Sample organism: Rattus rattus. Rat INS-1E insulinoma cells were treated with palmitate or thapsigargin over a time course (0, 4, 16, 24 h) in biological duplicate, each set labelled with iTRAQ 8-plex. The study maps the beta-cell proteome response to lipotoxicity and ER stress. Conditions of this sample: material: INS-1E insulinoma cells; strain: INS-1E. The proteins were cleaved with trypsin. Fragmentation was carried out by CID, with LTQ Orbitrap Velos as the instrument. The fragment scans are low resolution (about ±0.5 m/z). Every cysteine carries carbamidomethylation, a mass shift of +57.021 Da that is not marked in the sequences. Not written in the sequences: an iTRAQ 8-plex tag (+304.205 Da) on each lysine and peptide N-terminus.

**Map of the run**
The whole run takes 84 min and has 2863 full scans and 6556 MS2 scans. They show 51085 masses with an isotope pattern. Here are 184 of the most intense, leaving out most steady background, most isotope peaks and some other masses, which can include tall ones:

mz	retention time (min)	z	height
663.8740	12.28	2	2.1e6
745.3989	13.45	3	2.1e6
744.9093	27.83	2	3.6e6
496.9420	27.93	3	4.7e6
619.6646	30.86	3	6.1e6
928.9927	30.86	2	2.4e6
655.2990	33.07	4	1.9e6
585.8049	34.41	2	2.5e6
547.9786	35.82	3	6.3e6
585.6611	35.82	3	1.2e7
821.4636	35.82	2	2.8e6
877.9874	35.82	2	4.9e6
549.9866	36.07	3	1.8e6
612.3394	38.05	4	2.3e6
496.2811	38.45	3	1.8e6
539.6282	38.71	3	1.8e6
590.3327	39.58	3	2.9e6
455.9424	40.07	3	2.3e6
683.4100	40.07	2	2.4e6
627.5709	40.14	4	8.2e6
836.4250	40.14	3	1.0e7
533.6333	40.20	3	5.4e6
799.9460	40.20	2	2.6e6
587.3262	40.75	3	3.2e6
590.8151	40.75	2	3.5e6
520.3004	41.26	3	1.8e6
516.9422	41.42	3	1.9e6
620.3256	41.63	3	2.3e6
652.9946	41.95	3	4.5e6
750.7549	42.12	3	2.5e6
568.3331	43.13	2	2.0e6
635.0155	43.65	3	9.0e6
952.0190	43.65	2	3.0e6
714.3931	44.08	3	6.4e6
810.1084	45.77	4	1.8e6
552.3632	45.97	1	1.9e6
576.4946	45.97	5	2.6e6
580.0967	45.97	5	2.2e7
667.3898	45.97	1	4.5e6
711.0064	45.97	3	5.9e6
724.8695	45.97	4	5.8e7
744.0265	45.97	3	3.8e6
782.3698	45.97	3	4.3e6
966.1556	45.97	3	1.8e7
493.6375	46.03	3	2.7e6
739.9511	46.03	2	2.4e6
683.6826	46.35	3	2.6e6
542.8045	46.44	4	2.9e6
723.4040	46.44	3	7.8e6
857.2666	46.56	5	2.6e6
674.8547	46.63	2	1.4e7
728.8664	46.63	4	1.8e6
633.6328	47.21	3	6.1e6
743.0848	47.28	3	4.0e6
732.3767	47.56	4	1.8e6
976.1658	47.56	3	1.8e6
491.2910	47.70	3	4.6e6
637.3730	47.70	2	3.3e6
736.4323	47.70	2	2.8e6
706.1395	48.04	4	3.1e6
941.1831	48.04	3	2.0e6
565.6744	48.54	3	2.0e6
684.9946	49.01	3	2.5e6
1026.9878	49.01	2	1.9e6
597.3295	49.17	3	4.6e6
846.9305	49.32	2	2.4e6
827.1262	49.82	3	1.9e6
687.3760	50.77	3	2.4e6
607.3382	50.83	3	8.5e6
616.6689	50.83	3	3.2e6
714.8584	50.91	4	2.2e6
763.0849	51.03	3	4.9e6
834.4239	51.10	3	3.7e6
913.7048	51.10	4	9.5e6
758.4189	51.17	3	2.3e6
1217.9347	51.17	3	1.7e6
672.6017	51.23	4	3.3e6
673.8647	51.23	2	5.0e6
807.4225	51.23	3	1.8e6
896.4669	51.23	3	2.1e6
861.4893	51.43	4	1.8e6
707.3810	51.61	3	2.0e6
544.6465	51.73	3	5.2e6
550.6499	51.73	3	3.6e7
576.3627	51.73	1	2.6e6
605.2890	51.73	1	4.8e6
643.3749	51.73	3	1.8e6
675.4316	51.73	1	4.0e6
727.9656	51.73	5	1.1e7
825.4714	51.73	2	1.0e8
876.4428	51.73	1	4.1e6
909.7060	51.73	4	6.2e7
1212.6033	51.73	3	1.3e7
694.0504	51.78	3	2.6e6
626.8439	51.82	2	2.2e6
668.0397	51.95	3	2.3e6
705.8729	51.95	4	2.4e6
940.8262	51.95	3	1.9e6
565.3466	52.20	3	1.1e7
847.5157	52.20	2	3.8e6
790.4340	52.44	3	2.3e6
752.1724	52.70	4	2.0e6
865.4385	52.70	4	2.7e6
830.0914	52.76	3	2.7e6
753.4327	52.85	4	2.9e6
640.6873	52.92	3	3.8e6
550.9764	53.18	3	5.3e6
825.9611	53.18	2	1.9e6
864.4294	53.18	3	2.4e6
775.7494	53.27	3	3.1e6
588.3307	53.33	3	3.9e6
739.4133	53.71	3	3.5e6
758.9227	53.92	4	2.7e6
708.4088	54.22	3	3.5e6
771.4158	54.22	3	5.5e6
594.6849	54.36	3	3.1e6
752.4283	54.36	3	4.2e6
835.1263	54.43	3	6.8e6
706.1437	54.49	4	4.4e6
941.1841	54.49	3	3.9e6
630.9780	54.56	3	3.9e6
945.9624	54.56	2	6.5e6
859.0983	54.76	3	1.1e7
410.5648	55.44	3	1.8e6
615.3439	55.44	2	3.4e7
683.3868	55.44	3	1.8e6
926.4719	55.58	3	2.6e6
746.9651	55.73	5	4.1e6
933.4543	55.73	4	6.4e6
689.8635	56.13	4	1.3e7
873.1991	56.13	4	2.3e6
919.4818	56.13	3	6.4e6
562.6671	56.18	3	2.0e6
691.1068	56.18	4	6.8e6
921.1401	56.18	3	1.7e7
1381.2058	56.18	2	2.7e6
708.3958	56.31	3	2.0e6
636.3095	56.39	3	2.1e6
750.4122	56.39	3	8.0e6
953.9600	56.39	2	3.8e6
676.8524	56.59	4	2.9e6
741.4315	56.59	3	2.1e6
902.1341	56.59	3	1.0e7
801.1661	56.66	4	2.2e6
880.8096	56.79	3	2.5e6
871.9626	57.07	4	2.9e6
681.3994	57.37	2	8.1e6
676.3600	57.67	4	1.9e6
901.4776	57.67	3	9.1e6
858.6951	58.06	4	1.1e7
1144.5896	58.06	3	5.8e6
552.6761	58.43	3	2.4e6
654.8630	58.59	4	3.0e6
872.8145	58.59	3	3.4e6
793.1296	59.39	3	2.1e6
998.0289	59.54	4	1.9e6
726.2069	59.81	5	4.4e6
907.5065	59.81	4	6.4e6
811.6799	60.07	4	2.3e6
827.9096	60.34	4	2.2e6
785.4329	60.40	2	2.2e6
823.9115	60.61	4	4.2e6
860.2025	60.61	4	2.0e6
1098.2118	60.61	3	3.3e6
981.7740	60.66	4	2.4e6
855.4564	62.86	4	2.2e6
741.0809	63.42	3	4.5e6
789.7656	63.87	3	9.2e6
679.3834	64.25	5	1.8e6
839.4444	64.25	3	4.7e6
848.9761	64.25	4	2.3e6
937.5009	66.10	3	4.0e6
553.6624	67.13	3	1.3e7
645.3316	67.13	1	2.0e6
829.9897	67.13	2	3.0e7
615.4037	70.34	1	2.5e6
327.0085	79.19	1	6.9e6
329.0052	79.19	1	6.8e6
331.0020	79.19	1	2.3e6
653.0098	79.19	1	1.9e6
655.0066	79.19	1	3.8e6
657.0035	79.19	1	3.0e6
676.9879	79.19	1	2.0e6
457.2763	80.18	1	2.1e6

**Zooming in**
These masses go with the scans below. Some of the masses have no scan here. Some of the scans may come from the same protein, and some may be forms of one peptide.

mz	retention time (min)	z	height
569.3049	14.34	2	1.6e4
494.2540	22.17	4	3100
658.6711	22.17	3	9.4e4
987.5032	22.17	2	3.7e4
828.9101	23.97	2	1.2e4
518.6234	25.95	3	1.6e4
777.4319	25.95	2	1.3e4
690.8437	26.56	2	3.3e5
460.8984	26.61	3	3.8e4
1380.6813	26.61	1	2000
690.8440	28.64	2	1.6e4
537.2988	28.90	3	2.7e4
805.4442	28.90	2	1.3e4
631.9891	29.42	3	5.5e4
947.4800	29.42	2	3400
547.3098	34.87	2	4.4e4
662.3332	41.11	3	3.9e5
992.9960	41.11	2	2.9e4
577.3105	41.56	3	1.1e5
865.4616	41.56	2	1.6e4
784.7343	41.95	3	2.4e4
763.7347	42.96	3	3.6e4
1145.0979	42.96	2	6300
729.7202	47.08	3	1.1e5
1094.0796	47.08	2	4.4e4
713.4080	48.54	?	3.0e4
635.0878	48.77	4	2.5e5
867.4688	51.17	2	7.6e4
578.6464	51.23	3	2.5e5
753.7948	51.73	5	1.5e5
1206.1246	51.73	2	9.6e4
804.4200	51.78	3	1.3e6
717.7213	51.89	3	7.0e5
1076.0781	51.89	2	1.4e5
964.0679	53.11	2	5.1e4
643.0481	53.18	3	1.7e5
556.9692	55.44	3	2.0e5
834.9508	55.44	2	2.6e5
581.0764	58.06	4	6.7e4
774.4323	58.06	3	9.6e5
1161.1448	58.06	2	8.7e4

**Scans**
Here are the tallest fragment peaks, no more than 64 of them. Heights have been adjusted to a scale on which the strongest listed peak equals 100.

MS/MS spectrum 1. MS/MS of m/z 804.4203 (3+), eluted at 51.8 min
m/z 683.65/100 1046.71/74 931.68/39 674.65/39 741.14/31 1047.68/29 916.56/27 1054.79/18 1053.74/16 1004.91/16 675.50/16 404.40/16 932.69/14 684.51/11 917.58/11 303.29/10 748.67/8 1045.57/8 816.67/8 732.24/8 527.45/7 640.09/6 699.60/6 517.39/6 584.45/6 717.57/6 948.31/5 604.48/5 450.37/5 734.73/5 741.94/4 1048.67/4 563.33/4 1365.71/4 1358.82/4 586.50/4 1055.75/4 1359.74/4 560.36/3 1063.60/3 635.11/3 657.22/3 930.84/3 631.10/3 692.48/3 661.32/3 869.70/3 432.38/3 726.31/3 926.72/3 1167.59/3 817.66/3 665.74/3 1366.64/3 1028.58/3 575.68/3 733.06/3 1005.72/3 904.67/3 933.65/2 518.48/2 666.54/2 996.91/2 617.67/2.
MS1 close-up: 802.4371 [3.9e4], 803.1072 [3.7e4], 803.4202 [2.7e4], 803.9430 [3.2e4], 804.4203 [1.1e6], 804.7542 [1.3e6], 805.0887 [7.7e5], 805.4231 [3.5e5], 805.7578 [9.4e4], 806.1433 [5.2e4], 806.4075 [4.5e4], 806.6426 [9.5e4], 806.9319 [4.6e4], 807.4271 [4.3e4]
Identified fragments:
y2: 303.29
b1: 404.40
y3: 432.38
b2: 517.39
b2 isotope: 518.48
y4: 560.36
y9 2+: 584.45
b3-H2O: 586.50
b3: 604.48
y10 2+: 635.11
y11-H2O 2+ or y5: 674.65
y11 2+: 683.65
b4-H2O: 699.60
b4: 717.57
y12 2+: 741.14
b11 2+: 748.67
b5: 816.67
b5 isotope: 817.66
b13 2+: 869.70
y15 2+: 904.67
y7: 916.56
y7 isotope: 917.58
b14 2+: 926.72
b6: 931.68
b6 isotope: 932.69
y17 2+: 1004.91
b7: 1046.71
b7 isotope: 1047.68
y8: 1053.74
y9: 1167.59
b10: 1358.82
b10 isotope: 1359.74
y11: 1365.71
y11 isotope: 1366.64
Top hit: VLSLVDDPTNHIENQEQR
Confidence: 99%
Close rivals: none close
Source protein: Large ribosomal subunit protein mL37 (Mrpl37, Q6AXT0, Rattus norvegicus)

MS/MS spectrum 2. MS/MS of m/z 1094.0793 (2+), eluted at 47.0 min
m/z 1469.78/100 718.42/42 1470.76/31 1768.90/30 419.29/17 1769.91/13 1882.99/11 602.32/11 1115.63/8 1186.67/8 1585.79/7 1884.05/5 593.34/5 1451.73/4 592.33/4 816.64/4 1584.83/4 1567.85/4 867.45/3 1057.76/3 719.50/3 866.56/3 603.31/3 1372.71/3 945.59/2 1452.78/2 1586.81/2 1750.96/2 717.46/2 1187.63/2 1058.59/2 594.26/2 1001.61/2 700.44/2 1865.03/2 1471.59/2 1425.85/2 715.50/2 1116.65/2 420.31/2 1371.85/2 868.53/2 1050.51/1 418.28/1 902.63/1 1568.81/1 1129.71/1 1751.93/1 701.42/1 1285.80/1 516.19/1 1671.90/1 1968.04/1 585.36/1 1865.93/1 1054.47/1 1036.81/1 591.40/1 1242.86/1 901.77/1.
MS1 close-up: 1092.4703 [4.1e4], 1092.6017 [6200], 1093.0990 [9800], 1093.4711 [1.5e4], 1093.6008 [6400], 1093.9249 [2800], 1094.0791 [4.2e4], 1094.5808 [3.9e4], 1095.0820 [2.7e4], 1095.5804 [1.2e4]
Identified fragments:
b1: 419.29
b1 isotope: 420.31
y6: 602.32
b3: 603.31
b4: 718.42
b4 isotope: 719.50
y8: 816.64
y9: 945.59
b7: 1001.61
y11: 1115.63
y11 isotope: 1116.65
y12: 1186.67
y12 isotope: 1187.63
y14: 1372.71
y15-H2O: 1451.73
y15: 1469.78
y15 isotope: 1470.76
y16: 1584.83
b13: 1585.79
b13 isotope: 1586.81
y18-H2O: 1750.96
y18: 1768.90
y18 isotope: 1769.91
Top hit: NPSDPSVAGLETIPTATGR
Confidence: 99%
Close rivals: none close
Source protein: Delta(14)-sterol reductase TM7SF2 (Tm7sf2, A6HZC6, Rattus norvegicus)

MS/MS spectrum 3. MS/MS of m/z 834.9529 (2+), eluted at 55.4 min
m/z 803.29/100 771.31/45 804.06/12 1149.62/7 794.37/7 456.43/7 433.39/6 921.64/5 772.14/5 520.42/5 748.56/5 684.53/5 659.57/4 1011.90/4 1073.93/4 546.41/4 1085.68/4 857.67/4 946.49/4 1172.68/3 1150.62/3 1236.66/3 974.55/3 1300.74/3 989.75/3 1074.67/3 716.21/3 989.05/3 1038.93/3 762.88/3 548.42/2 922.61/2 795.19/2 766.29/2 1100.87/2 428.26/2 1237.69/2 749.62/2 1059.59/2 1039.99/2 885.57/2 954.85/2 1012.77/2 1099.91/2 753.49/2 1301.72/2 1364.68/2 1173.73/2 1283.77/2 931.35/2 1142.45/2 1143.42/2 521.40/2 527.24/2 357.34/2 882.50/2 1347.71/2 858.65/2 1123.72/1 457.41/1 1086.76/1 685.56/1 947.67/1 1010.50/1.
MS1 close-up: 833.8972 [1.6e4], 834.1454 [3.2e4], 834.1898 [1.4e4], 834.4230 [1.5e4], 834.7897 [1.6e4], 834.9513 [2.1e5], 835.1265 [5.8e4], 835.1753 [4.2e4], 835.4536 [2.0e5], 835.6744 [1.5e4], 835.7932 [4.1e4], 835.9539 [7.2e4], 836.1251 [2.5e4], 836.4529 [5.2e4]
Identified fragments:
b1: 433.39
y4: 520.42
y4 isotope: 521.40
b2: 546.41
b3: 659.57
y6: 748.56
y6 isotope: 749.62
b5: 921.64
b5 isotope: 922.61
b7: 1149.62
b7 isotope: 1150.62
y10: 1236.66
y10 isotope: 1237.69
Top hit: QLLM[+15.9949]DLDVVM[+15.9949]R
Confidence: 90%
Close rivals: none close
Source protein: mitogen-activated protein kinase kinase (Map2k4, A0ABK0L269, Rattus norvegicus)

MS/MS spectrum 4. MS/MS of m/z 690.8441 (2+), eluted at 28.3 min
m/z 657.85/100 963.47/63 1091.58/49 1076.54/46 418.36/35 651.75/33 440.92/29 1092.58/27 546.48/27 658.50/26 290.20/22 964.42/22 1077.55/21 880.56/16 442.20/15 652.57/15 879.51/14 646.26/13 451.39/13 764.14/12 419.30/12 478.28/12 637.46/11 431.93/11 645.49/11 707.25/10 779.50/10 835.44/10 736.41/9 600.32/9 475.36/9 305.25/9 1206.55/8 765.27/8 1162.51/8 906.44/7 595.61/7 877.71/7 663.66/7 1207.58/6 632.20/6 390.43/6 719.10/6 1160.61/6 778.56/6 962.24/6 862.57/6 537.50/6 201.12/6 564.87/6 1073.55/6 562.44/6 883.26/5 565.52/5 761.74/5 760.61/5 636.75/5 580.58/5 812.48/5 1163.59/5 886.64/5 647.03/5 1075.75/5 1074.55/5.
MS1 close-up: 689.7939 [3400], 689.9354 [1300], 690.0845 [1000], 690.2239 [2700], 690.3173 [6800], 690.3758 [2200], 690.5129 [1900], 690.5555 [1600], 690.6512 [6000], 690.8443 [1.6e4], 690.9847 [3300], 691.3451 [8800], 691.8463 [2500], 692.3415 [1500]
Identified fragments:
y2: 290.20
a1: 390.43
b1: 418.36
b1 isotope: 419.30
b2: 475.36
b3: 546.48
b4: 645.49
y6: 736.41
y7: 835.44
y8: 906.44
y9: 963.47
y9 isotope: 964.42
b8-H2O: 1073.55
b8: 1091.58
b8 isotope: 1092.58
b9: 1206.55
b9 isotope: 1207.58
Top hit: IGAVNCGDDR
Confidence: 99%
Close rivals: none close
Source protein: DnaJ homolog subfamily C member 10 (Dnajc10, Q498R3, Rattus norvegicus)

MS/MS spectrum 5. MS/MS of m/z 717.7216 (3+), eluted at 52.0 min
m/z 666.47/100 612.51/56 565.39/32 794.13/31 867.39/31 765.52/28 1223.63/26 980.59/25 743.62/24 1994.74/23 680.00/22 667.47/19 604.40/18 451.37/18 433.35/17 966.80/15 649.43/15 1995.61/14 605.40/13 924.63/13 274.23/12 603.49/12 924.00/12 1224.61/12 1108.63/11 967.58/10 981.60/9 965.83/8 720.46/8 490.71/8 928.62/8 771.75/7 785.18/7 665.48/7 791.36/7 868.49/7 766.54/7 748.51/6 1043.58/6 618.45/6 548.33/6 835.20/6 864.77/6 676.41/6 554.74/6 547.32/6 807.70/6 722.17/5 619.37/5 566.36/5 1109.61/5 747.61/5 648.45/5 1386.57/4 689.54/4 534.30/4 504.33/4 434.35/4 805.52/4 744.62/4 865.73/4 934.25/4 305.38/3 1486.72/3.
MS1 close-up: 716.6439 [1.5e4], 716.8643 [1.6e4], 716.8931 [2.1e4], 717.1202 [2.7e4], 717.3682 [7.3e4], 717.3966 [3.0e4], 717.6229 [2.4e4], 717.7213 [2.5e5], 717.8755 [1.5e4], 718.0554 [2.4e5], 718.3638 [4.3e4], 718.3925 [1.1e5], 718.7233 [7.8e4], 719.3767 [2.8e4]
Identified fragments:
b1: 433.35
y1: 451.37
b6 2+: 490.71
b2: 534.30
y2-H2O: 547.32
y2-NH3: 548.33
b7 2+: 554.74
y2: 565.39
y2 isotope: 566.36
b8-H2O 2+: 603.49
b8 2+: 612.51
y3-H2O: 648.45
y3-NH3: 649.43
y3: 666.47
y3 isotope: 667.47
b4: 720.46
b10 2+: 743.62
y4-H2O: 747.61
y4-NH3: 748.51
y4: 765.52
y4 isotope: 766.54
b11-H2O 2+: 785.18
b11 2+: 794.13
b5: 867.39
b5 isotope: 868.49
y5: 928.62
b6: 980.59
b6 isotope: 981.60
y6: 1043.58
b7: 1108.63
b7 isotope: 1109.61
b8: 1223.63
b8 isotope: 1224.61
Top hit: QTADFLQDYVTNK
Confidence: 99%
Close rivals: none close
Source protein: A kinase (PRKA) anchor protein 8-like (Akap8l, A0A9K3Y6N0, Rattus norvegicus)

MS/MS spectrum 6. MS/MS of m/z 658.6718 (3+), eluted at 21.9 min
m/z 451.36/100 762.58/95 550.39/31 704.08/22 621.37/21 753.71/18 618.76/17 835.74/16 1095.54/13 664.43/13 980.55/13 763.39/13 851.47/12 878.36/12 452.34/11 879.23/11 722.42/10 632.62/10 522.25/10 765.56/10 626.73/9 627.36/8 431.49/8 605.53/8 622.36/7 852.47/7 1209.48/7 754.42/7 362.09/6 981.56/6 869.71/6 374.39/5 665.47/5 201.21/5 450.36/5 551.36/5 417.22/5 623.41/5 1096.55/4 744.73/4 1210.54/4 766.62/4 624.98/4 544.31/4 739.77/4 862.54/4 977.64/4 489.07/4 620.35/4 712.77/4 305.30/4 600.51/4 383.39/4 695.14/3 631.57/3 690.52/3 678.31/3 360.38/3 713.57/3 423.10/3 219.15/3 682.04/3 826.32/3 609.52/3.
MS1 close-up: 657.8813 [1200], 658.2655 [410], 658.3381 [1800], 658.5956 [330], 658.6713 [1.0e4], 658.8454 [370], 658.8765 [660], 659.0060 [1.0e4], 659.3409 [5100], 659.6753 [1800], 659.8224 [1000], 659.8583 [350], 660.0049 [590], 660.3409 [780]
Identified fragments:
y4 2+: 383.39
y1: 451.36
y1 isotope: 452.34
b2: 522.25
y2: 550.39
y2 isotope: 551.36
b3: 621.37
b3 isotope: 622.36
y8 2+: 626.73
y3: 664.43
y3 isotope: 665.47
b10-H2O 2+: 704.08
b4: 722.42
b11 2+: 762.58
y4: 765.56
y4 isotope: 766.62
b5: 851.47
b5 isotope: 852.47
y5-NH3: 862.54
b6: 980.55
b6 isotope: 981.56
b7: 1095.54
b7 isotope: 1096.55
b8: 1209.48
b8 isotope: 1210.54
Top hit: GCVTEEDNTNVK
Confidence: 99%
Close rivals: none close
Source protein: Ral GTPase-activating protein subunit alpha-2 (Ralgapa2, P86411, Rattus norvegicus)

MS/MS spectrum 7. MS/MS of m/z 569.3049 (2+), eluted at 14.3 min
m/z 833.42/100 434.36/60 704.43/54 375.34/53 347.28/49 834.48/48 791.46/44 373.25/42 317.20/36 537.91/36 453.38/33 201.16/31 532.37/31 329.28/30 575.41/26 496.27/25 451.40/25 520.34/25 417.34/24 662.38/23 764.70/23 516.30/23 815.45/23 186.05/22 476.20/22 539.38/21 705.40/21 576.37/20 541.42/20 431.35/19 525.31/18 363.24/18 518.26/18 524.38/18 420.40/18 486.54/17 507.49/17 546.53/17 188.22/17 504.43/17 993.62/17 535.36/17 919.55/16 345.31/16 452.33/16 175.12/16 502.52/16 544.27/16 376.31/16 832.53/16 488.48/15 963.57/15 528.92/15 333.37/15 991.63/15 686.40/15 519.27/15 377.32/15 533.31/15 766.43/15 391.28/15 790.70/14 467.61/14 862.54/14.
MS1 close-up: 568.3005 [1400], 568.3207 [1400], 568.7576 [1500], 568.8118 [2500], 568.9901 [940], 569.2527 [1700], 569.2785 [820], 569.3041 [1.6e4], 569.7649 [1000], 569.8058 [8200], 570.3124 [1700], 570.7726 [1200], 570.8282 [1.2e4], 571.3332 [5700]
Identified fragments:
y1: 175.12
y3-H2O: 329.28
y3: 347.28
b1: 434.36
y4: 476.20
a2: 535.36
y5: 575.41
b3: 662.38
y6-H2O: 686.40
y6: 704.43
y6 isotope: 705.40
b4: 791.46
b5: 862.54
b6: 963.57
Top hit: EEVEATR
Confidence: 95%
Close rivals: none close
Source protein: Large ribosomal subunit protein mL37 (Mrpl37, Q6AXT0, Rattus norvegicus) (or a close relative)

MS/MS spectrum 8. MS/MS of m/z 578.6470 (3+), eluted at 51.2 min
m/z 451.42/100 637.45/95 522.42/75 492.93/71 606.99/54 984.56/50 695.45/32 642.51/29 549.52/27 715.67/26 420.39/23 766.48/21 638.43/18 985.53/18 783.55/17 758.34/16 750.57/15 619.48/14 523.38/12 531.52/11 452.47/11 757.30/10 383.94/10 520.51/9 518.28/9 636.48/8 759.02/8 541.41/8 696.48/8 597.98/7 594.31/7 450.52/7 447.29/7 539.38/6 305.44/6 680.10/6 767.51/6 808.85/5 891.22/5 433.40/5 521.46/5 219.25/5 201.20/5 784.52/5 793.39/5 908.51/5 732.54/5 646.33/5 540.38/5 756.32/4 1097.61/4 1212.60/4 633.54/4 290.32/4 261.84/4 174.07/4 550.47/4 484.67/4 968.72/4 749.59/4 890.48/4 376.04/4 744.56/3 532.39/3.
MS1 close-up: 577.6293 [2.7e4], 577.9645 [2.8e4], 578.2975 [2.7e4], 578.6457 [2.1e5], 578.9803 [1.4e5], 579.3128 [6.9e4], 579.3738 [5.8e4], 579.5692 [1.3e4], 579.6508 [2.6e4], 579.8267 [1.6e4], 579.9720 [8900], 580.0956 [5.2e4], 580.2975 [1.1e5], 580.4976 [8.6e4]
Identified fragments:
y2 2+: 261.84
y4 2+: 376.04
b4 2+: 383.94
b1: 420.39
y1-H2O: 433.40
y1: 451.42
y1 isotope: 452.47
b5 2+: 492.93
y6 2+: 520.51
y2: 522.42
y2 isotope: 523.38
a2: 539.38
b6 2+: 549.52
b7-H2O 2+: 597.98
b7 2+: 606.99
y3-H2O: 619.48
b8-H2O 2+: 633.54
y3: 637.45
y3 isotope: 638.43
b8 2+: 642.51
b3: 695.45
b3 isotope: 696.48
y4-H2O: 732.54
y4: 750.57
b4: 766.48
b4 isotope: 767.51
y5: 968.72
b5: 984.56
b5 isotope: 985.53
b6: 1097.61
b7: 1212.60
Top hit: DFQAW[+31.9898]LDAK
Confidence: 90%
Close rivals: none close
Source protein: Dystonin (Dst, A0A8I5ZQD4, Rattus norvegicus)

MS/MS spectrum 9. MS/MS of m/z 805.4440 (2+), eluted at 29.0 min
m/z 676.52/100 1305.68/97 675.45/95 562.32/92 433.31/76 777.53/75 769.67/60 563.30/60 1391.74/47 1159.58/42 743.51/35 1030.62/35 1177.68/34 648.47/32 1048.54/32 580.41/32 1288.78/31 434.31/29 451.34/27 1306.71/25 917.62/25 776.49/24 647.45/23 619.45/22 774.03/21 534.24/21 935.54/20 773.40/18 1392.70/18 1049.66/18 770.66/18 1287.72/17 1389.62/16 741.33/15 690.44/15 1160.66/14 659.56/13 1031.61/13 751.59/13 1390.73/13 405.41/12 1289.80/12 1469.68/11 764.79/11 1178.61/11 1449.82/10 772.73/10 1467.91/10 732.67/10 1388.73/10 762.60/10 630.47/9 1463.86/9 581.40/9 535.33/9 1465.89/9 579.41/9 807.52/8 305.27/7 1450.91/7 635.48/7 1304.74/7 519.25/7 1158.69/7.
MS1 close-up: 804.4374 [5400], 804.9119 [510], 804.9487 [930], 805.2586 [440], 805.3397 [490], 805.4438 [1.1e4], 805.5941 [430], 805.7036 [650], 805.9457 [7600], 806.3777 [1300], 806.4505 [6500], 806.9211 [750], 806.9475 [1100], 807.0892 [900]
Identified fragments:
a1: 405.41
b1: 433.31
y1: 451.34
a2: 534.24
b2: 562.32
y2: 580.41
y2 isotope: 581.40
a3: 647.45
b3: 675.45
a4: 776.49
y5: 935.54
b6: 1030.62
y6: 1048.54
y6 isotope: 1049.66
b7: 1159.58
y7: 1177.68
y7 isotope: 1178.61
Top hit: QELEPEEK
Confidence: 95%
Close rivals: none close
Source protein: A-kinase anchoring protein 9 (Akap9, A0A0G2K548, Rattus norvegicus)

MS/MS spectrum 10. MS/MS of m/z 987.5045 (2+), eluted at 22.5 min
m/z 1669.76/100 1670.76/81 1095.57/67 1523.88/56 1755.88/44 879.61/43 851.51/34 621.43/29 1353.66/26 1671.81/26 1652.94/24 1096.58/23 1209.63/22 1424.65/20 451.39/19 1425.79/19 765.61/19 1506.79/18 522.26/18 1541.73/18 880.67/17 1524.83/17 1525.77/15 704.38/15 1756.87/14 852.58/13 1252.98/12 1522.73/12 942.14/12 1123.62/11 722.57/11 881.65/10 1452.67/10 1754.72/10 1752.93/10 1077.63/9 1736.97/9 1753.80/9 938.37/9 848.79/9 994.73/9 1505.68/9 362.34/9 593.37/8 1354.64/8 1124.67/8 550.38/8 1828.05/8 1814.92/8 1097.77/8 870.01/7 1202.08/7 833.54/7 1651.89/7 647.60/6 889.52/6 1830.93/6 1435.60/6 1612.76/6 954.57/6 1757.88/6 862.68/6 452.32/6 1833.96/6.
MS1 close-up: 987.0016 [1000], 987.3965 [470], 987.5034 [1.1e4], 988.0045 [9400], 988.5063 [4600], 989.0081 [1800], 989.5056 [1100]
Same neutral mass as scan 6, at another charge. The peaks in common include that scan's b3, b4, b5, b7, b8, y1, y2 and y4.
Identified fragments:
b1: 362.34
y1: 451.39
y1 isotope: 452.32
b2: 522.26
y2: 550.38
a3: 593.37
b3: 621.43
y3-NH3: 647.60
b4-H2O: 704.38
b4: 722.57
y4: 765.61
b5-H2O: 833.54
b5: 851.51
b5 isotope: 852.58
y5-NH3: 862.68
y5: 879.61
y5 isotope: 880.67
y6: 994.73
b7-H2O: 1077.63
b7: 1095.57
b7 isotope: 1096.58
y7: 1123.62
y7 isotope: 1124.67
b8: 1209.63
y9: 1353.66
y9 isotope: 1354.64
b10: 1424.65
b10 isotope: 1425.79
b11-H2O: 1505.68
b11-NH3: 1506.79
b11: 1523.88
b11 isotope: 1524.83
y11: 1612.76
Top hit: GCVTEEDNTNVK
Confidence: 99%
Close rivals: none close
Source protein: Ral GTPase-activating protein subunit alpha-2 (Ralgapa2, P86411, Rattus norvegicus)

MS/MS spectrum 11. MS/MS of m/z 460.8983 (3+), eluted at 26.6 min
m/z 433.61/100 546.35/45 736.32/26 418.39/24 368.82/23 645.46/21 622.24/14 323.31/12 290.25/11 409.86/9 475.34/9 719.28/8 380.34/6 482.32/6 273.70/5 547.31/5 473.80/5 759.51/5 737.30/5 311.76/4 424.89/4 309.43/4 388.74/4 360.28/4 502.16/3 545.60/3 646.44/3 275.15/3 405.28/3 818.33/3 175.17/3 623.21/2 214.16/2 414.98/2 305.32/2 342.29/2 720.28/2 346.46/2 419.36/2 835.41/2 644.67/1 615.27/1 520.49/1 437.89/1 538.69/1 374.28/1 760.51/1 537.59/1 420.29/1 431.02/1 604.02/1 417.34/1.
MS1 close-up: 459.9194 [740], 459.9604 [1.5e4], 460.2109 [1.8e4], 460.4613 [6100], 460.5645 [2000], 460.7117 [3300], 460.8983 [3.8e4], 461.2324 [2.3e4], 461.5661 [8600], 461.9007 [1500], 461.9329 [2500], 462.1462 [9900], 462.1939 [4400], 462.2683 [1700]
Same neutral mass as scan 4, at another charge, but 2 min earlier. Shared peaks include that scan's b2, b4, y2, y6 and y7.
Identified fragments:
y1: 175.17
y2: 290.25
y5 2+: 311.76
b4 2+: 323.31
y6 2+: 368.82
b5 2+: 380.34
y3: 405.28
y7 2+ or b1: 418.39
b2: 475.34
y9 2+: 482.32
b3 or b8 2+: 546.35
y5: 622.24
y5 isotope: 623.21
b4: 645.46
b4 isotope: 646.44
y6-NH3: 719.28
y6-NH3 isotope: 720.28
y6: 736.32
y6 isotope: 737.30
b5: 759.51
b5 isotope: 760.51
y7-NH3: 818.33
y7: 835.41
Top hit: IGAVNCGDDR
Confidence: 99%
Close rivals: none close
Source protein: DnaJ homolog subfamily C member 10 (Dnajc10, Q498R3, Rattus norvegicus)

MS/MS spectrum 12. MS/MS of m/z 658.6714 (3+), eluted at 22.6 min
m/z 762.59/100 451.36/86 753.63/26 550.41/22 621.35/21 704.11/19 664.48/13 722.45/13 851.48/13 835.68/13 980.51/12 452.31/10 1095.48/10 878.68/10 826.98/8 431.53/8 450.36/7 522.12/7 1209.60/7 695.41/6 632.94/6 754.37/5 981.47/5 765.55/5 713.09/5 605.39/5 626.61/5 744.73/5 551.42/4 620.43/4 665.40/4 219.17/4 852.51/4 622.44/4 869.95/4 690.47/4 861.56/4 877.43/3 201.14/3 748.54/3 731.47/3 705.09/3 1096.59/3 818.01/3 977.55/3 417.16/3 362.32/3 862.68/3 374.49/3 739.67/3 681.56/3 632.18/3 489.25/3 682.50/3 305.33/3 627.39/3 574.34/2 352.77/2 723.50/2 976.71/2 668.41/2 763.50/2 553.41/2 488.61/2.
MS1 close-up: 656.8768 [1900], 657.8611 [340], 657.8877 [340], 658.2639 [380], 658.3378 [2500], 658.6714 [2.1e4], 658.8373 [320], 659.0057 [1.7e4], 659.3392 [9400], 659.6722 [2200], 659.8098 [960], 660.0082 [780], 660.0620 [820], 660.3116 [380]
The same precursor as scan 6. Shared peaks include that scan's b6, b7, b8, b11 2+, y1, y2, y3 and y4.
Identified fragments:
b1: 362.32
y1: 451.36
y1 isotope: 452.31
y2: 550.41
y2 isotope: 551.42
b8 2+: 605.39
b3: 621.35
b3 isotope: 622.44
y3: 664.48
y3 isotope: 665.40
b10-H2O 2+: 704.11
b4: 722.45
b4 isotope: 723.50
y4-NH3: 748.54
b11-H2O 2+: 753.63
b11 2+: 762.59
y4: 765.55
b5: 851.48
b5 isotope: 852.51
y5-H2O: 861.56
y6-NH3: 977.55
b6: 980.51
b6 isotope: 981.47
b7: 1095.48
b7 isotope: 1096.59
b8: 1209.60
Top hit: GCVTEEDNTNVK
Confidence: 99%
Close rivals: none close
Source protein: Ral GTPase-activating protein subunit alpha-2 (Ralgapa2, P86411, Rattus norvegicus)

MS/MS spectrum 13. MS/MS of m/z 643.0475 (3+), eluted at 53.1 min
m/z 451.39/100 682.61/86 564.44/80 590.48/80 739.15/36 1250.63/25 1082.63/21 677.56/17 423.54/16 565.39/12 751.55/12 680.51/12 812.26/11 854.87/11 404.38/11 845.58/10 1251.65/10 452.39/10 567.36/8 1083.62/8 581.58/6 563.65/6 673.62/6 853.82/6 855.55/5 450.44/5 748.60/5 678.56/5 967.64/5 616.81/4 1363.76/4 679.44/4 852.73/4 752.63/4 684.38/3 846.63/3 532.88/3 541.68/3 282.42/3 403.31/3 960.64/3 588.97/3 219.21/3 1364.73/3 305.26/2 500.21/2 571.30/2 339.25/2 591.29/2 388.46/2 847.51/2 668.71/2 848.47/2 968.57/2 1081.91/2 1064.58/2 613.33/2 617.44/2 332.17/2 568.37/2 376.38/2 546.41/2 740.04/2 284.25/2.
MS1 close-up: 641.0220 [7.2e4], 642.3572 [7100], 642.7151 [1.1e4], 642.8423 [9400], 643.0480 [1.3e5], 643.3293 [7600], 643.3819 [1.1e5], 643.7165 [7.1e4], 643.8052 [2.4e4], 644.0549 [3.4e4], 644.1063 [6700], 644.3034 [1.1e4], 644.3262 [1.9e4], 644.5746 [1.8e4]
Identified fragments:
y3 2+: 339.25
a1: 376.38
b1: 404.38
y5 2+: 423.54
y1: 451.39
y1 isotope: 452.39
b7-H2O 2+: 532.88
y2-H2O: 546.41
y2: 564.44
y2 isotope: 565.39
b2: 567.36
b2 isotope: 568.37
y8 2+: 588.97
b8 2+: 590.48
b10-H2O 2+: 673.62
y3: 677.56
y3 isotope: 678.56
b3: 680.51
b10 2+: 682.61
b11 2+: 739.15
y4: 748.60
b4: 751.55
b4 isotope: 752.63
y5: 845.58
y5 isotope: 846.63
y6: 960.64
b6: 967.64
b6 isotope: 968.57
b7: 1082.63
b7 isotope: 1083.62
b9: 1250.63
b9 isotope: 1251.65
b10: 1363.76
b10 isotope: 1364.73
Top hit: VYLATDDPALLK
Confidence: 99%
Close rivals: none close
Source protein: Alpha-(1,6)-fucosyltransferase (Fut8, Q6EV76, Rattus norvegicus)

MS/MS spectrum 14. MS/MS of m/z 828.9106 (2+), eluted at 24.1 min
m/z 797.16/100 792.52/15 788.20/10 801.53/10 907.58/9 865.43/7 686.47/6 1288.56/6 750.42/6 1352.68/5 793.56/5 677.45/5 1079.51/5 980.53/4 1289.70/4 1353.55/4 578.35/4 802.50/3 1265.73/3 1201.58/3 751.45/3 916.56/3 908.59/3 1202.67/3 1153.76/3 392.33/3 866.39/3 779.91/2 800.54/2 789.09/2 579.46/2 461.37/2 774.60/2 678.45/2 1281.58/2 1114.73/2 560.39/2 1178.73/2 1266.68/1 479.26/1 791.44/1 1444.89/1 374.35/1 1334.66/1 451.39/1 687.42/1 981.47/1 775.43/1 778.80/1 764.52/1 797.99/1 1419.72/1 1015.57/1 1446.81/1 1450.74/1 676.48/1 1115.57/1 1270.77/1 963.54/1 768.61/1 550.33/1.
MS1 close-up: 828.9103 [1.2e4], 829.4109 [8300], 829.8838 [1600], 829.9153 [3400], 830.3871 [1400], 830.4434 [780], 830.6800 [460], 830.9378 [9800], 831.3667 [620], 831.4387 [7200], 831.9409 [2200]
Identified fragments:
b1: 392.33
b3: 578.35
b4: 677.45
b4 isotope: 678.45
y6: 750.42
y6 isotope: 751.45
b5: 792.52
b5 isotope: 793.56
y7: 865.43
y7 isotope: 866.39
b6: 907.58
b6 isotope: 908.59
y8: 980.53
y8 isotope: 981.47
y9: 1079.51
b8: 1153.76
y11: 1265.73
y11 isotope: 1266.68
Top hit: SSVVDDM[+15.9949]VQSNR
Confidence: 99%
Close rivals: none close
Source protein: Inositol-3-phosphate synthase 1 (Isyna1, Q6AYK3, Rattus norvegicus)

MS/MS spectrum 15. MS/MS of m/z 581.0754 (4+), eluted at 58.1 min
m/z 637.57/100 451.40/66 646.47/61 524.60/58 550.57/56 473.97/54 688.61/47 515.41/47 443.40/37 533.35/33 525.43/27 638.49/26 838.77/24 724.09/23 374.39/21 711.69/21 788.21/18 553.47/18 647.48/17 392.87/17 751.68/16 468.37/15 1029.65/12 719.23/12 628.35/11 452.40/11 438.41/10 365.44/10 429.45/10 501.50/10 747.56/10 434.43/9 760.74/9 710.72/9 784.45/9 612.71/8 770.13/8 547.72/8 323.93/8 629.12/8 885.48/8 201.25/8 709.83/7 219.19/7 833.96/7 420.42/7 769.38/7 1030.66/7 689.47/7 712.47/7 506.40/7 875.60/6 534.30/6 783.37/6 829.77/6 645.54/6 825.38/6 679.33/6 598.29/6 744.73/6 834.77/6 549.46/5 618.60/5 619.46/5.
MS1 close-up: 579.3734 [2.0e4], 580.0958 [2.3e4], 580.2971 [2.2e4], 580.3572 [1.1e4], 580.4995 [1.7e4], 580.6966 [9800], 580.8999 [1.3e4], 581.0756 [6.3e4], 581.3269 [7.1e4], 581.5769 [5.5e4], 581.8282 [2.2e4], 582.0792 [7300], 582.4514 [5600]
Identified fragments:
b4 2+: 374.39
y4 2+: 392.87
b1: 420.42
y5 2+: 443.40
y1: 451.40
y1 isotope: 452.40
b6 2+: 473.97
b7-H2O 2+ or b2-H2O: 515.41
b7 2+: 524.60
b2: 533.35
b2 isotope: 534.30
y2-NH3: 549.46
a3: 618.60
b3-H2O or b9-H2O 2+: 628.35
y3 or b9 2+: 637.57
b3: 646.47
b3 isotope: 647.48
y9 2+: 688.61
b10 2+: 719.23
y10 2+: 724.09
b4: 747.56
b11-H2O 2+: 760.74
y4: 784.45
y11 2+: 788.21
y12 2+: 838.77
b5: 875.60
y5: 885.48
b7-H2O: 1029.65
Top hit: DLITQATLLYTM[+15.9949]ADK
Confidence: 99%
Close rivals: none close
Source protein: RNA polymerase-associated protein CTR9 homolog (Ctr9, G3V897, Rattus norvegicus)

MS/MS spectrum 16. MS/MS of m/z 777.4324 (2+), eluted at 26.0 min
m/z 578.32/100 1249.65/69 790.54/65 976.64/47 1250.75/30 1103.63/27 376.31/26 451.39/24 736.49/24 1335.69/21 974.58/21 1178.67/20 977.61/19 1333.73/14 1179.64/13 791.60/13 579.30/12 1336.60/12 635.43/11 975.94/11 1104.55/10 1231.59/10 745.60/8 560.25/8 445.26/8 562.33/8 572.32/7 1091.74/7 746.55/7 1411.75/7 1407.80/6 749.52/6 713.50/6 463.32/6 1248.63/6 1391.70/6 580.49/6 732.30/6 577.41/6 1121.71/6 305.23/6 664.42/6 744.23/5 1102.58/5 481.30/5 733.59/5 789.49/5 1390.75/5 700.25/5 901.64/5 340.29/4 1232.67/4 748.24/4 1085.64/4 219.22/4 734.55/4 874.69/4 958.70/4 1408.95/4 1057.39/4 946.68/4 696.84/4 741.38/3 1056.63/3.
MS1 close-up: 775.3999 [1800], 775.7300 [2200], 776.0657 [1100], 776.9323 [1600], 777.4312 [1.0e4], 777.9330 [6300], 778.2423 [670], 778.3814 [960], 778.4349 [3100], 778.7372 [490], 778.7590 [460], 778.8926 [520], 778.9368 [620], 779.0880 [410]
Identified fragments:
b1: 376.31
b2-H2O: 445.26
y1: 451.39
b2: 463.32
b3-H2O: 560.25
y2-H2O: 562.33
b3: 578.32
b3 isotope: 579.30
b4: 635.43
a5: 736.49
y4: 790.54
y4 isotope: 791.60
y5-H2O: 901.64
a7: 946.68
y6-H2O: 958.70
b7: 974.58
y6: 976.64
y6 isotope: 977.61
b8-H2O: 1085.64
y7: 1091.74
b8: 1103.63
b8 isotope: 1104.55
y8: 1178.67
y8 isotope: 1179.64
Top hit: ASN[+0.9840]GEPLEK
Confidence: 98%
Close rivals: none close
Source protein: Migration and invasion enhancer 1 (Mien1, D3ZSU7, Rattus norvegicus)

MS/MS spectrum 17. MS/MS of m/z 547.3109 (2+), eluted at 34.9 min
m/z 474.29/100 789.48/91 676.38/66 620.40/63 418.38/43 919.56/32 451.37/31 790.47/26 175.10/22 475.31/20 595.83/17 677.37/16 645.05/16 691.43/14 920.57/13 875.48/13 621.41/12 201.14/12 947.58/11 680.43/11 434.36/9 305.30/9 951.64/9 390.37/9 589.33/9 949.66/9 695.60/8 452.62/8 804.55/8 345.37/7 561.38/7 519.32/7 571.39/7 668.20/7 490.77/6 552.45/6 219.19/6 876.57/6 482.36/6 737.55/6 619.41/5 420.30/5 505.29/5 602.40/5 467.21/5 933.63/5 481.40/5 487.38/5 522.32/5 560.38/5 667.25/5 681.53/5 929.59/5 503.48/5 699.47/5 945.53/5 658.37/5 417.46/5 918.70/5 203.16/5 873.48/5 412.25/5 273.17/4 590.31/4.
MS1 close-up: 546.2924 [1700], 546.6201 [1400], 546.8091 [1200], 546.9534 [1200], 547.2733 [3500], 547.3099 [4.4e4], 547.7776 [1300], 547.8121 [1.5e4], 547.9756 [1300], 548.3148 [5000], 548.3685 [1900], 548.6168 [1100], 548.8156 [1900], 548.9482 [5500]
Identified fragments:
y1: 175.10
y2-NH3: 273.17
a1: 390.37
b1: 418.38
y4: 474.29
y4 isotope: 475.31
b2-H2O: 487.38
b2: 505.29
y5-H2O: 571.39
y5: 589.33
y5 isotope: 590.31
b3-H2O: 602.40
b3: 620.40
b3 isotope: 621.41
y6-H2O: 658.37
y6: 676.38
y6 isotope: 677.37
b4: 691.43
b5: 804.55
b6: 919.56
b6 isotope: 920.57
Top hit: ISDAIDR
Confidence: 99%
Close rivals: none close
Source protein: Mitogen-activated protein kinase kinase kinase 4 (Map3k4, A0A8I5ZUS1, Rattus norvegicus)

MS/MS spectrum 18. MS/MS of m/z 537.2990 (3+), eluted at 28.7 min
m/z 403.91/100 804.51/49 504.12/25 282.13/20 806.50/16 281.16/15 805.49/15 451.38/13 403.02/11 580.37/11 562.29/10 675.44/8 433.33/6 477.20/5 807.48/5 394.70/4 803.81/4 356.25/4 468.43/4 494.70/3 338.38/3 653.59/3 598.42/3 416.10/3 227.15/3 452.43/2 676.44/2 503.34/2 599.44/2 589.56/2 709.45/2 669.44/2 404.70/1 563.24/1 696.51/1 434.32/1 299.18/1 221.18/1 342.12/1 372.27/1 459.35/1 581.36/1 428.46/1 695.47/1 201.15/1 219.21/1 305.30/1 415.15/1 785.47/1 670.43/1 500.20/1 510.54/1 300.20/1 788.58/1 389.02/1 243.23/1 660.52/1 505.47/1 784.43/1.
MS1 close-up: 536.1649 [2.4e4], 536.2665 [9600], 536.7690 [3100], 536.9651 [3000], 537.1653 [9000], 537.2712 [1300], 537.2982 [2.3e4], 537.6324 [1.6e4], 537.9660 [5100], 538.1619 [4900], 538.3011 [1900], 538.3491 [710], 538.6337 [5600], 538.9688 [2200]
Same neutral mass as scan 9, in a different charge state and at about the same time. The peaks in common include scan 9's b2, b3, y1 and y2.
Identified fragments:
b4 2+: 403.02
y4 2+: 403.91
y1: 451.38
y1 isotope: 452.43
y5 2+: 468.43
b2: 562.29
b2 isotope: 563.24
y2: 580.37
y2 isotope: 581.36
b3: 675.44
b3 isotope: 676.44
b4: 804.51
b4 isotope: 805.49
y4: 806.50
y4 isotope: 807.48
Top hit: QELEPEEK
Confidence: 99%
Close rivals: none close
Source protein: A-kinase anchoring protein 9 (Akap9, A0A0G2K548, Rattus norvegicus)

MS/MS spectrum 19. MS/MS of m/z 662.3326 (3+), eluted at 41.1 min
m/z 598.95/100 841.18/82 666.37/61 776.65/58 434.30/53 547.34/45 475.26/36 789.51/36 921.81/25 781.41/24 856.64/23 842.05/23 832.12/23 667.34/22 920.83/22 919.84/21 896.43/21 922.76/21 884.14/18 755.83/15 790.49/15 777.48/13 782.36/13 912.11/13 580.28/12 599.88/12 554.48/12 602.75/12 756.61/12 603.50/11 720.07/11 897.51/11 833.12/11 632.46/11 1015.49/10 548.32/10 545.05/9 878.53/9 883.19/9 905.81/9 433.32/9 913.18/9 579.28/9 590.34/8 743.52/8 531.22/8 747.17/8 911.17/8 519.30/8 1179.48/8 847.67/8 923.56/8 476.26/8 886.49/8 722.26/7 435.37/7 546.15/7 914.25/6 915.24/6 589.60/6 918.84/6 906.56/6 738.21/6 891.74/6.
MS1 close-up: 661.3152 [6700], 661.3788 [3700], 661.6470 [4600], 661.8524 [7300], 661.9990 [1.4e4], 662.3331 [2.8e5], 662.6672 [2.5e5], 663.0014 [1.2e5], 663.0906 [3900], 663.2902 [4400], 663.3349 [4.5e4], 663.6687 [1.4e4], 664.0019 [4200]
Identified fragments:
b1: 434.30
b1 isotope: 435.37
y3-NH3: 475.26
y3-NH3 isotope: 476.26
a2: 519.30
b2: 547.34
b2 isotope: 548.32
y4: 579.28
y10 2+: 598.95
a3: 632.46
y5: 666.37
y5 isotope: 667.34
y12 2+: 720.07
y13 2+: 776.65
y6: 781.41
y6 isotope: 782.36
b4: 789.51
b4 isotope: 790.49
b12-H2O 2+: 847.67
b12 2+: 856.64
y7: 896.43
y7 isotope: 897.51
Top hit: ELIEGSRDDSSW[+31.9898]VR
Confidence: 90%
Close rivals: none close
Source protein: Dystonin (Dst, A0A8I5ZQD4, Rattus norvegicus)

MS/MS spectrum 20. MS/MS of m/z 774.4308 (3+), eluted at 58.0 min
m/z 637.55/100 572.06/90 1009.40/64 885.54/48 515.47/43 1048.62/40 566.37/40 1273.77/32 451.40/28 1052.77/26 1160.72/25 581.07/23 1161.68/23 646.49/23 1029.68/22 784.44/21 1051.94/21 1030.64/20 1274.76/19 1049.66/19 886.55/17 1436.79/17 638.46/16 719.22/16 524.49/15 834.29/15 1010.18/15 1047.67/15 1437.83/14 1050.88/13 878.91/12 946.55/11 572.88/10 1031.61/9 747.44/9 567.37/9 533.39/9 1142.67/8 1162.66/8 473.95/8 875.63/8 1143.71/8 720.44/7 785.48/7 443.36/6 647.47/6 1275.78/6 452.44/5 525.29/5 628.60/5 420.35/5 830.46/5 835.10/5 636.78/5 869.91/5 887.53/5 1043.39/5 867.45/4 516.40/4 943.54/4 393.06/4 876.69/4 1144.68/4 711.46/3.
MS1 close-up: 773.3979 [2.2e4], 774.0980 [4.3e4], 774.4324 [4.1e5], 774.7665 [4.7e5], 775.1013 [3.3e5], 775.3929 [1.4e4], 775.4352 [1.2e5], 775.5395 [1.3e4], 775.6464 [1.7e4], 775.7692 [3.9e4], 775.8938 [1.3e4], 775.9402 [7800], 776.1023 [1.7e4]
Same neutral mass as scan 15, at another charge and at about the same time. Recurring here: scan 15's b5, b6 2+, b7 2+, b10 2+, y1, y4, y5 and y5 2+.
Identified fragments:
b1: 420.35
y5 2+: 443.36
y1: 451.40
y1 isotope: 452.44
b6 2+: 473.95
b7-H2O 2+: 515.47
b7 2+: 524.49
b2: 533.39
y2: 566.37
y2 isotope: 567.37
b8-H2O 2+: 572.06
b8 2+: 581.07
b9 2+ or y3: 637.55
b3: 646.49
b3 isotope: 647.47
b10 2+: 719.22
b4: 747.44
y4: 784.44
y4 isotope: 785.48
b12-H2O 2+: 834.29
y5-H2O: 867.45
b5: 875.63
b5 isotope: 876.69
b13 2+: 878.91
y5: 885.54
y5 isotope: 886.55
b6: 946.55
b7-H2O: 1029.68
b7: 1047.67
y6: 1048.62
y6 isotope: 1049.66
b8: 1160.72
b9: 1273.77
b10: 1436.79
b10 isotope: 1437.83
Top hit: DLITQATLLYTM[+15.9949]ADK
Confidence: 99%
Close rivals: none close
Source protein: RNA polymerase-associated protein CTR9 homolog (Ctr9, G3V897, Rattus norvegicus)

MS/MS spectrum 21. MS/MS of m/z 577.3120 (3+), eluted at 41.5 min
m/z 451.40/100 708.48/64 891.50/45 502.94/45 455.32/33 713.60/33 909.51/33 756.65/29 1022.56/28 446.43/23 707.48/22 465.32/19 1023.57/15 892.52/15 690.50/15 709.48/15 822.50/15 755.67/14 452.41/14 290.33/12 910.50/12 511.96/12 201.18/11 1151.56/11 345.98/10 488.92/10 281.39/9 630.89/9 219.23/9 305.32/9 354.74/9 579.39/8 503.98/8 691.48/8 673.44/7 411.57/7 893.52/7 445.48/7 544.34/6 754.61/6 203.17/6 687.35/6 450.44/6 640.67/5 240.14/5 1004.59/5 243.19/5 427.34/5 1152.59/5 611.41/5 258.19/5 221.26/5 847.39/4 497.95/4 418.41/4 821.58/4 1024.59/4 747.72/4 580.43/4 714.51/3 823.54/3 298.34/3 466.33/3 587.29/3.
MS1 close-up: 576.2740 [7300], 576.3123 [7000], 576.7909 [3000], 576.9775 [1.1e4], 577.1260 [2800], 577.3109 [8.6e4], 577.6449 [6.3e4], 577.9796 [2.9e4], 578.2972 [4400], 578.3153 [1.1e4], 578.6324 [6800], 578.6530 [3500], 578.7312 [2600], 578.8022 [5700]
Identified fragments:
y2 2+: 290.33
y1: 451.40
y1 isotope: 452.41
b1: 465.32
b1 isotope: 466.33
b6-H2O 2+: 502.94
b6 2+: 511.96
y2: 579.39
y2 isotope: 580.43
y3-H2O: 690.50
b3: 707.48
y3: 708.48
y3 isotope: 709.48
y4: 821.58
b4: 822.50
b4 isotope: 823.54
b5-H2O: 891.50
b5-H2O isotope: 892.52
b5: 909.51
b5 isotope: 910.50
b6-H2O: 1004.59
b6: 1022.56
b7: 1151.56
Top hit: CLEDSLEQK
Confidence: 99%
Close rivals: none close
Source protein: Reticulon-4 (Rtn4, Q9JK11, Rattus norvegicus)

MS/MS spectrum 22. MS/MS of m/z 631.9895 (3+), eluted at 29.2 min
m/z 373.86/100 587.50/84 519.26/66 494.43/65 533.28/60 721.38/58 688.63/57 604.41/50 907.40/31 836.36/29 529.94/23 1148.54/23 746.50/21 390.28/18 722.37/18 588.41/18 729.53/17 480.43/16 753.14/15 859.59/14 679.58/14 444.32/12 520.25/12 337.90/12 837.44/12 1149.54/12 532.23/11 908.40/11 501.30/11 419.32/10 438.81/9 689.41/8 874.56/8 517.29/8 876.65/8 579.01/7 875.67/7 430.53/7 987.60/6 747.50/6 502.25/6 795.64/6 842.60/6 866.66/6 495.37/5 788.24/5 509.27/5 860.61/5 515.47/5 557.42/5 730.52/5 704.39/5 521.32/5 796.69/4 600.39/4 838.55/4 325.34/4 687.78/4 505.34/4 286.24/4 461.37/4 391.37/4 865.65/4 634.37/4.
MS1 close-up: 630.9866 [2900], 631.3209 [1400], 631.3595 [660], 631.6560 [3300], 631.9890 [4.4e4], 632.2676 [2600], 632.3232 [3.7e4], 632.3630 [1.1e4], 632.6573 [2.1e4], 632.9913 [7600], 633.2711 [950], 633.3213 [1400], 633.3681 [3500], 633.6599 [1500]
Identified fragments:
y2-NH3: 286.24
b4 2+: 373.86
y3: 390.28
y3 isotope: 391.37
b1: 461.37
b6 2+: 494.43
y4-H2O: 501.30
y9-H2O 2+: 509.27
y4: 519.26
y4 isotope: 520.25
b7 2+: 529.94
b2-NH3: 557.42
b8 2+: 587.50
y5: 634.37
b10-H2O 2+: 679.58
b10 2+: 688.63
y6-NH3: 704.39
y6: 721.38
y6 isotope: 722.37
b4-NH3: 729.53
b4-NH3 isotope: 730.52
b4: 746.50
b4 isotope: 747.50
b11 2+: 753.14
y7: 836.36
y7 isotope: 837.44
b5-NH3: 842.60
b5: 859.59
y8: 907.40
y8 isotope: 908.40
b6: 987.60
y10: 1148.54
y10 isotope: 1149.54
Top hit: RLGDLQADSDESQR
Confidence: 99%
Close rivals: none close
Source protein: Unconventional myosin-XVIIIa (Myo18a, D3ZFD0, Rattus norvegicus)

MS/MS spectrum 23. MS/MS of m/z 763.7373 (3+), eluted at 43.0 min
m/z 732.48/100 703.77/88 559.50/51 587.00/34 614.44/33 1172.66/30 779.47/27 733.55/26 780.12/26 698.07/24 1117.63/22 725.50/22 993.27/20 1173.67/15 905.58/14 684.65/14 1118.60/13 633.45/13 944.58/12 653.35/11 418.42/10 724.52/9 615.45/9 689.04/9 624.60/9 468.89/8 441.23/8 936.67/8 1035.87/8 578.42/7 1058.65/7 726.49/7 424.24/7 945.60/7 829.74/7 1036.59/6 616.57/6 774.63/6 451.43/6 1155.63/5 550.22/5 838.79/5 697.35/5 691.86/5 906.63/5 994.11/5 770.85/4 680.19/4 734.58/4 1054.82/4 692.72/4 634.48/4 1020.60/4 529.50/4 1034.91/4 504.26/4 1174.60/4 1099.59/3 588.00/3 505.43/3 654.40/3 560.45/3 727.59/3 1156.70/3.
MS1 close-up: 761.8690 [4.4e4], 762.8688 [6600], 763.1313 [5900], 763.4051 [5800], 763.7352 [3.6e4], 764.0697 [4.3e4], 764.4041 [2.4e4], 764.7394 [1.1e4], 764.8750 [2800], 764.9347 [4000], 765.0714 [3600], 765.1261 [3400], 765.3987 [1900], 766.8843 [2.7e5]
Identified fragments:
b1: 418.42
y6 2+: 559.50
b8 2+: 587.00
y2: 614.44
b3: 633.45
b3 isotope: 634.48
y3-H2O: 724.52
y3-NH3: 725.50
y3-NH3 isotope: 726.49
b4: 732.48
b4 isotope: 733.55
y10 2+: 779.47
y4: 905.58
y4 isotope: 906.63
y13 2+: 936.67
b6: 944.58
b6 isotope: 945.60
y5: 1020.60
b7: 1058.65
y6-H2O: 1099.59
y6: 1117.63
y6 isotope: 1118.60
b8-NH3: 1155.63
b8-NH3 isotope: 1156.70
b8: 1172.66
b8 isotope: 1173.67
Top hit: LSQVPDNNPDYQKY
Confidence: 99%
Close rivals: none close
Source protein: Lanosterol synthase (Lss, P48450, Rattus norvegicus)

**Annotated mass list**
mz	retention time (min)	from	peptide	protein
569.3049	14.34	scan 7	EEVEATR	Mrpl37 (or a close relative)
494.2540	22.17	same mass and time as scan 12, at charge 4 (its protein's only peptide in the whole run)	GCVTEEDNTNVK	Ralgapa2 (rests on one peptide)
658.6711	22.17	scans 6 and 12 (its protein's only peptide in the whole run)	GCVTEEDNTNVK	Ralgapa2 (rests on one peptide)
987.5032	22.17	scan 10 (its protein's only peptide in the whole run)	GCVTEEDNTNVK	Ralgapa2 (rests on one peptide)
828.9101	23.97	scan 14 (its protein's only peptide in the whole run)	SSVVDDM[+15.9949]VQSNR	Isyna1 (rests on one peptide)
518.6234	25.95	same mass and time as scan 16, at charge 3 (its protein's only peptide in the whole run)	ASN[+0.9840]GEPLEK	Mien1 (rests on one peptide)
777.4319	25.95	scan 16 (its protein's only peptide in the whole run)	ASN[+0.9840]GEPLEK	Mien1 (rests on one peptide)
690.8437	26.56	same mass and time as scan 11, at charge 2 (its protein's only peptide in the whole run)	IGAVNCGDDR	Dnajc10 (rests on one peptide)
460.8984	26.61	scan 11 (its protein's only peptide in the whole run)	IGAVNCGDDR	Dnajc10 (rests on one peptide)
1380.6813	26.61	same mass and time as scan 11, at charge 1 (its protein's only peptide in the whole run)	IGAVNCGDDR	Dnajc10 (rests on one peptide)
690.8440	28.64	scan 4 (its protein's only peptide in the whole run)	IGAVNCGDDR	Dnajc10 (rests on one peptide)
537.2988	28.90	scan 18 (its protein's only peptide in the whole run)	QELEPEEK	Akap9 (rests on one peptide)
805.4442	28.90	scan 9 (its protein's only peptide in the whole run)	QELEPEEK	Akap9 (rests on one peptide)
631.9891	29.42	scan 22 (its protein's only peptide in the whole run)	RLGDLQADSDESQR	Myo18a (rests on one peptide)
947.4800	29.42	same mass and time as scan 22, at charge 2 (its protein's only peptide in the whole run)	RLGDLQADSDESQR	Myo18a (rests on one peptide)
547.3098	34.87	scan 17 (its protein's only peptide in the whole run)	ISDAIDR	Map3k4 (rests on one peptide)
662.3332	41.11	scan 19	ELIEGSRDDSSW[+31.9898]VR	Dst
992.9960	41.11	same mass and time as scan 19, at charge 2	ELIEGSRDDSSW[+31.9898]VR	Dst
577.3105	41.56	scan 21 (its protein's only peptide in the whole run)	CLEDSLEQK	Rtn4 (rests on one peptide)
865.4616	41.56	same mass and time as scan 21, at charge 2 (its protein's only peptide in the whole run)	CLEDSLEQK	Rtn4 (rests on one peptide)
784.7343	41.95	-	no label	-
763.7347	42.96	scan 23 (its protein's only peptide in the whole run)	LSQVPDNNPDYQKY	Lss (rests on one peptide)
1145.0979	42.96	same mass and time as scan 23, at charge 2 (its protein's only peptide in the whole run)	LSQVPDNNPDYQKY	Lss (rests on one peptide)
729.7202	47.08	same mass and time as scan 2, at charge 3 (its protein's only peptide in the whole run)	NPSDPSVAGLETIPTATGR	Tm7sf2 (rests on one peptide)
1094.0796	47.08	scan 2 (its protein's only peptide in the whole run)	NPSDPSVAGLETIPTATGR	Tm7sf2 (rests on one peptide)
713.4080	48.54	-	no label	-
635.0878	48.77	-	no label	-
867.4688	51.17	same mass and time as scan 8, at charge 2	DFQAW[+31.9898]LDAK	Dst
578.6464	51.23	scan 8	DFQAW[+31.9898]LDAK	Dst
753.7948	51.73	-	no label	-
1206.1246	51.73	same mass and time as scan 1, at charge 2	VLSLVDDPTNHIENQEQR	Mrpl37
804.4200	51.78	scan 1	VLSLVDDPTNHIENQEQR	Mrpl37
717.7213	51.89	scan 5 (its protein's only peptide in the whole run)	QTADFLQDYVTNK	Akap8l (rests on one peptide)
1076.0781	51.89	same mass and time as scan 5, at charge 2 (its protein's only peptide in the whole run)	QTADFLQDYVTNK	Akap8l (rests on one peptide)
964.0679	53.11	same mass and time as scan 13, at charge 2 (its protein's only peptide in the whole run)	VYLATDDPALLK	Fut8 (rests on one peptide)
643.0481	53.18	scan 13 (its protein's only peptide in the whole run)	VYLATDDPALLK	Fut8 (rests on one peptide)
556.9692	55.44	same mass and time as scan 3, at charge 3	QLLM[+15.9949]DLDVVM[+15.9949]R	Map2k4
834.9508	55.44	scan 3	QLLM[+15.9949]DLDVVM[+15.9949]R	Map2k4
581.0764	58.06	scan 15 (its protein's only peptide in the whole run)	DLITQATLLYTM[+15.9949]ADK	Ctr9 (rests on one peptide)
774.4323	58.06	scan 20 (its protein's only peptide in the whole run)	DLITQATLLYTM[+15.9949]ADK	Ctr9 (rests on one peptide)
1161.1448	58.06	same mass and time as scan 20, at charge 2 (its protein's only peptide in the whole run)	DLITQATLLYTM[+15.9949]ADK	Ctr9 (rests on one peptide)

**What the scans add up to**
- Scans 1 and 7: 2 peptides of Large ribosomal subunit protein mL37 (Mrpl37, Q6AXT0, Rattus norvegicus). These scans cover residues 136-153 and 243-249 of its 423 residues. 1 of the peptides could also come from a close relative.
- Scans 8 and 19: 2 peptides of Dystonin (Dst, A0A8I5ZQD4, Rattus norvegicus). These scans cover residues 4950-4958 and 6973-6986 of its 7701 residues.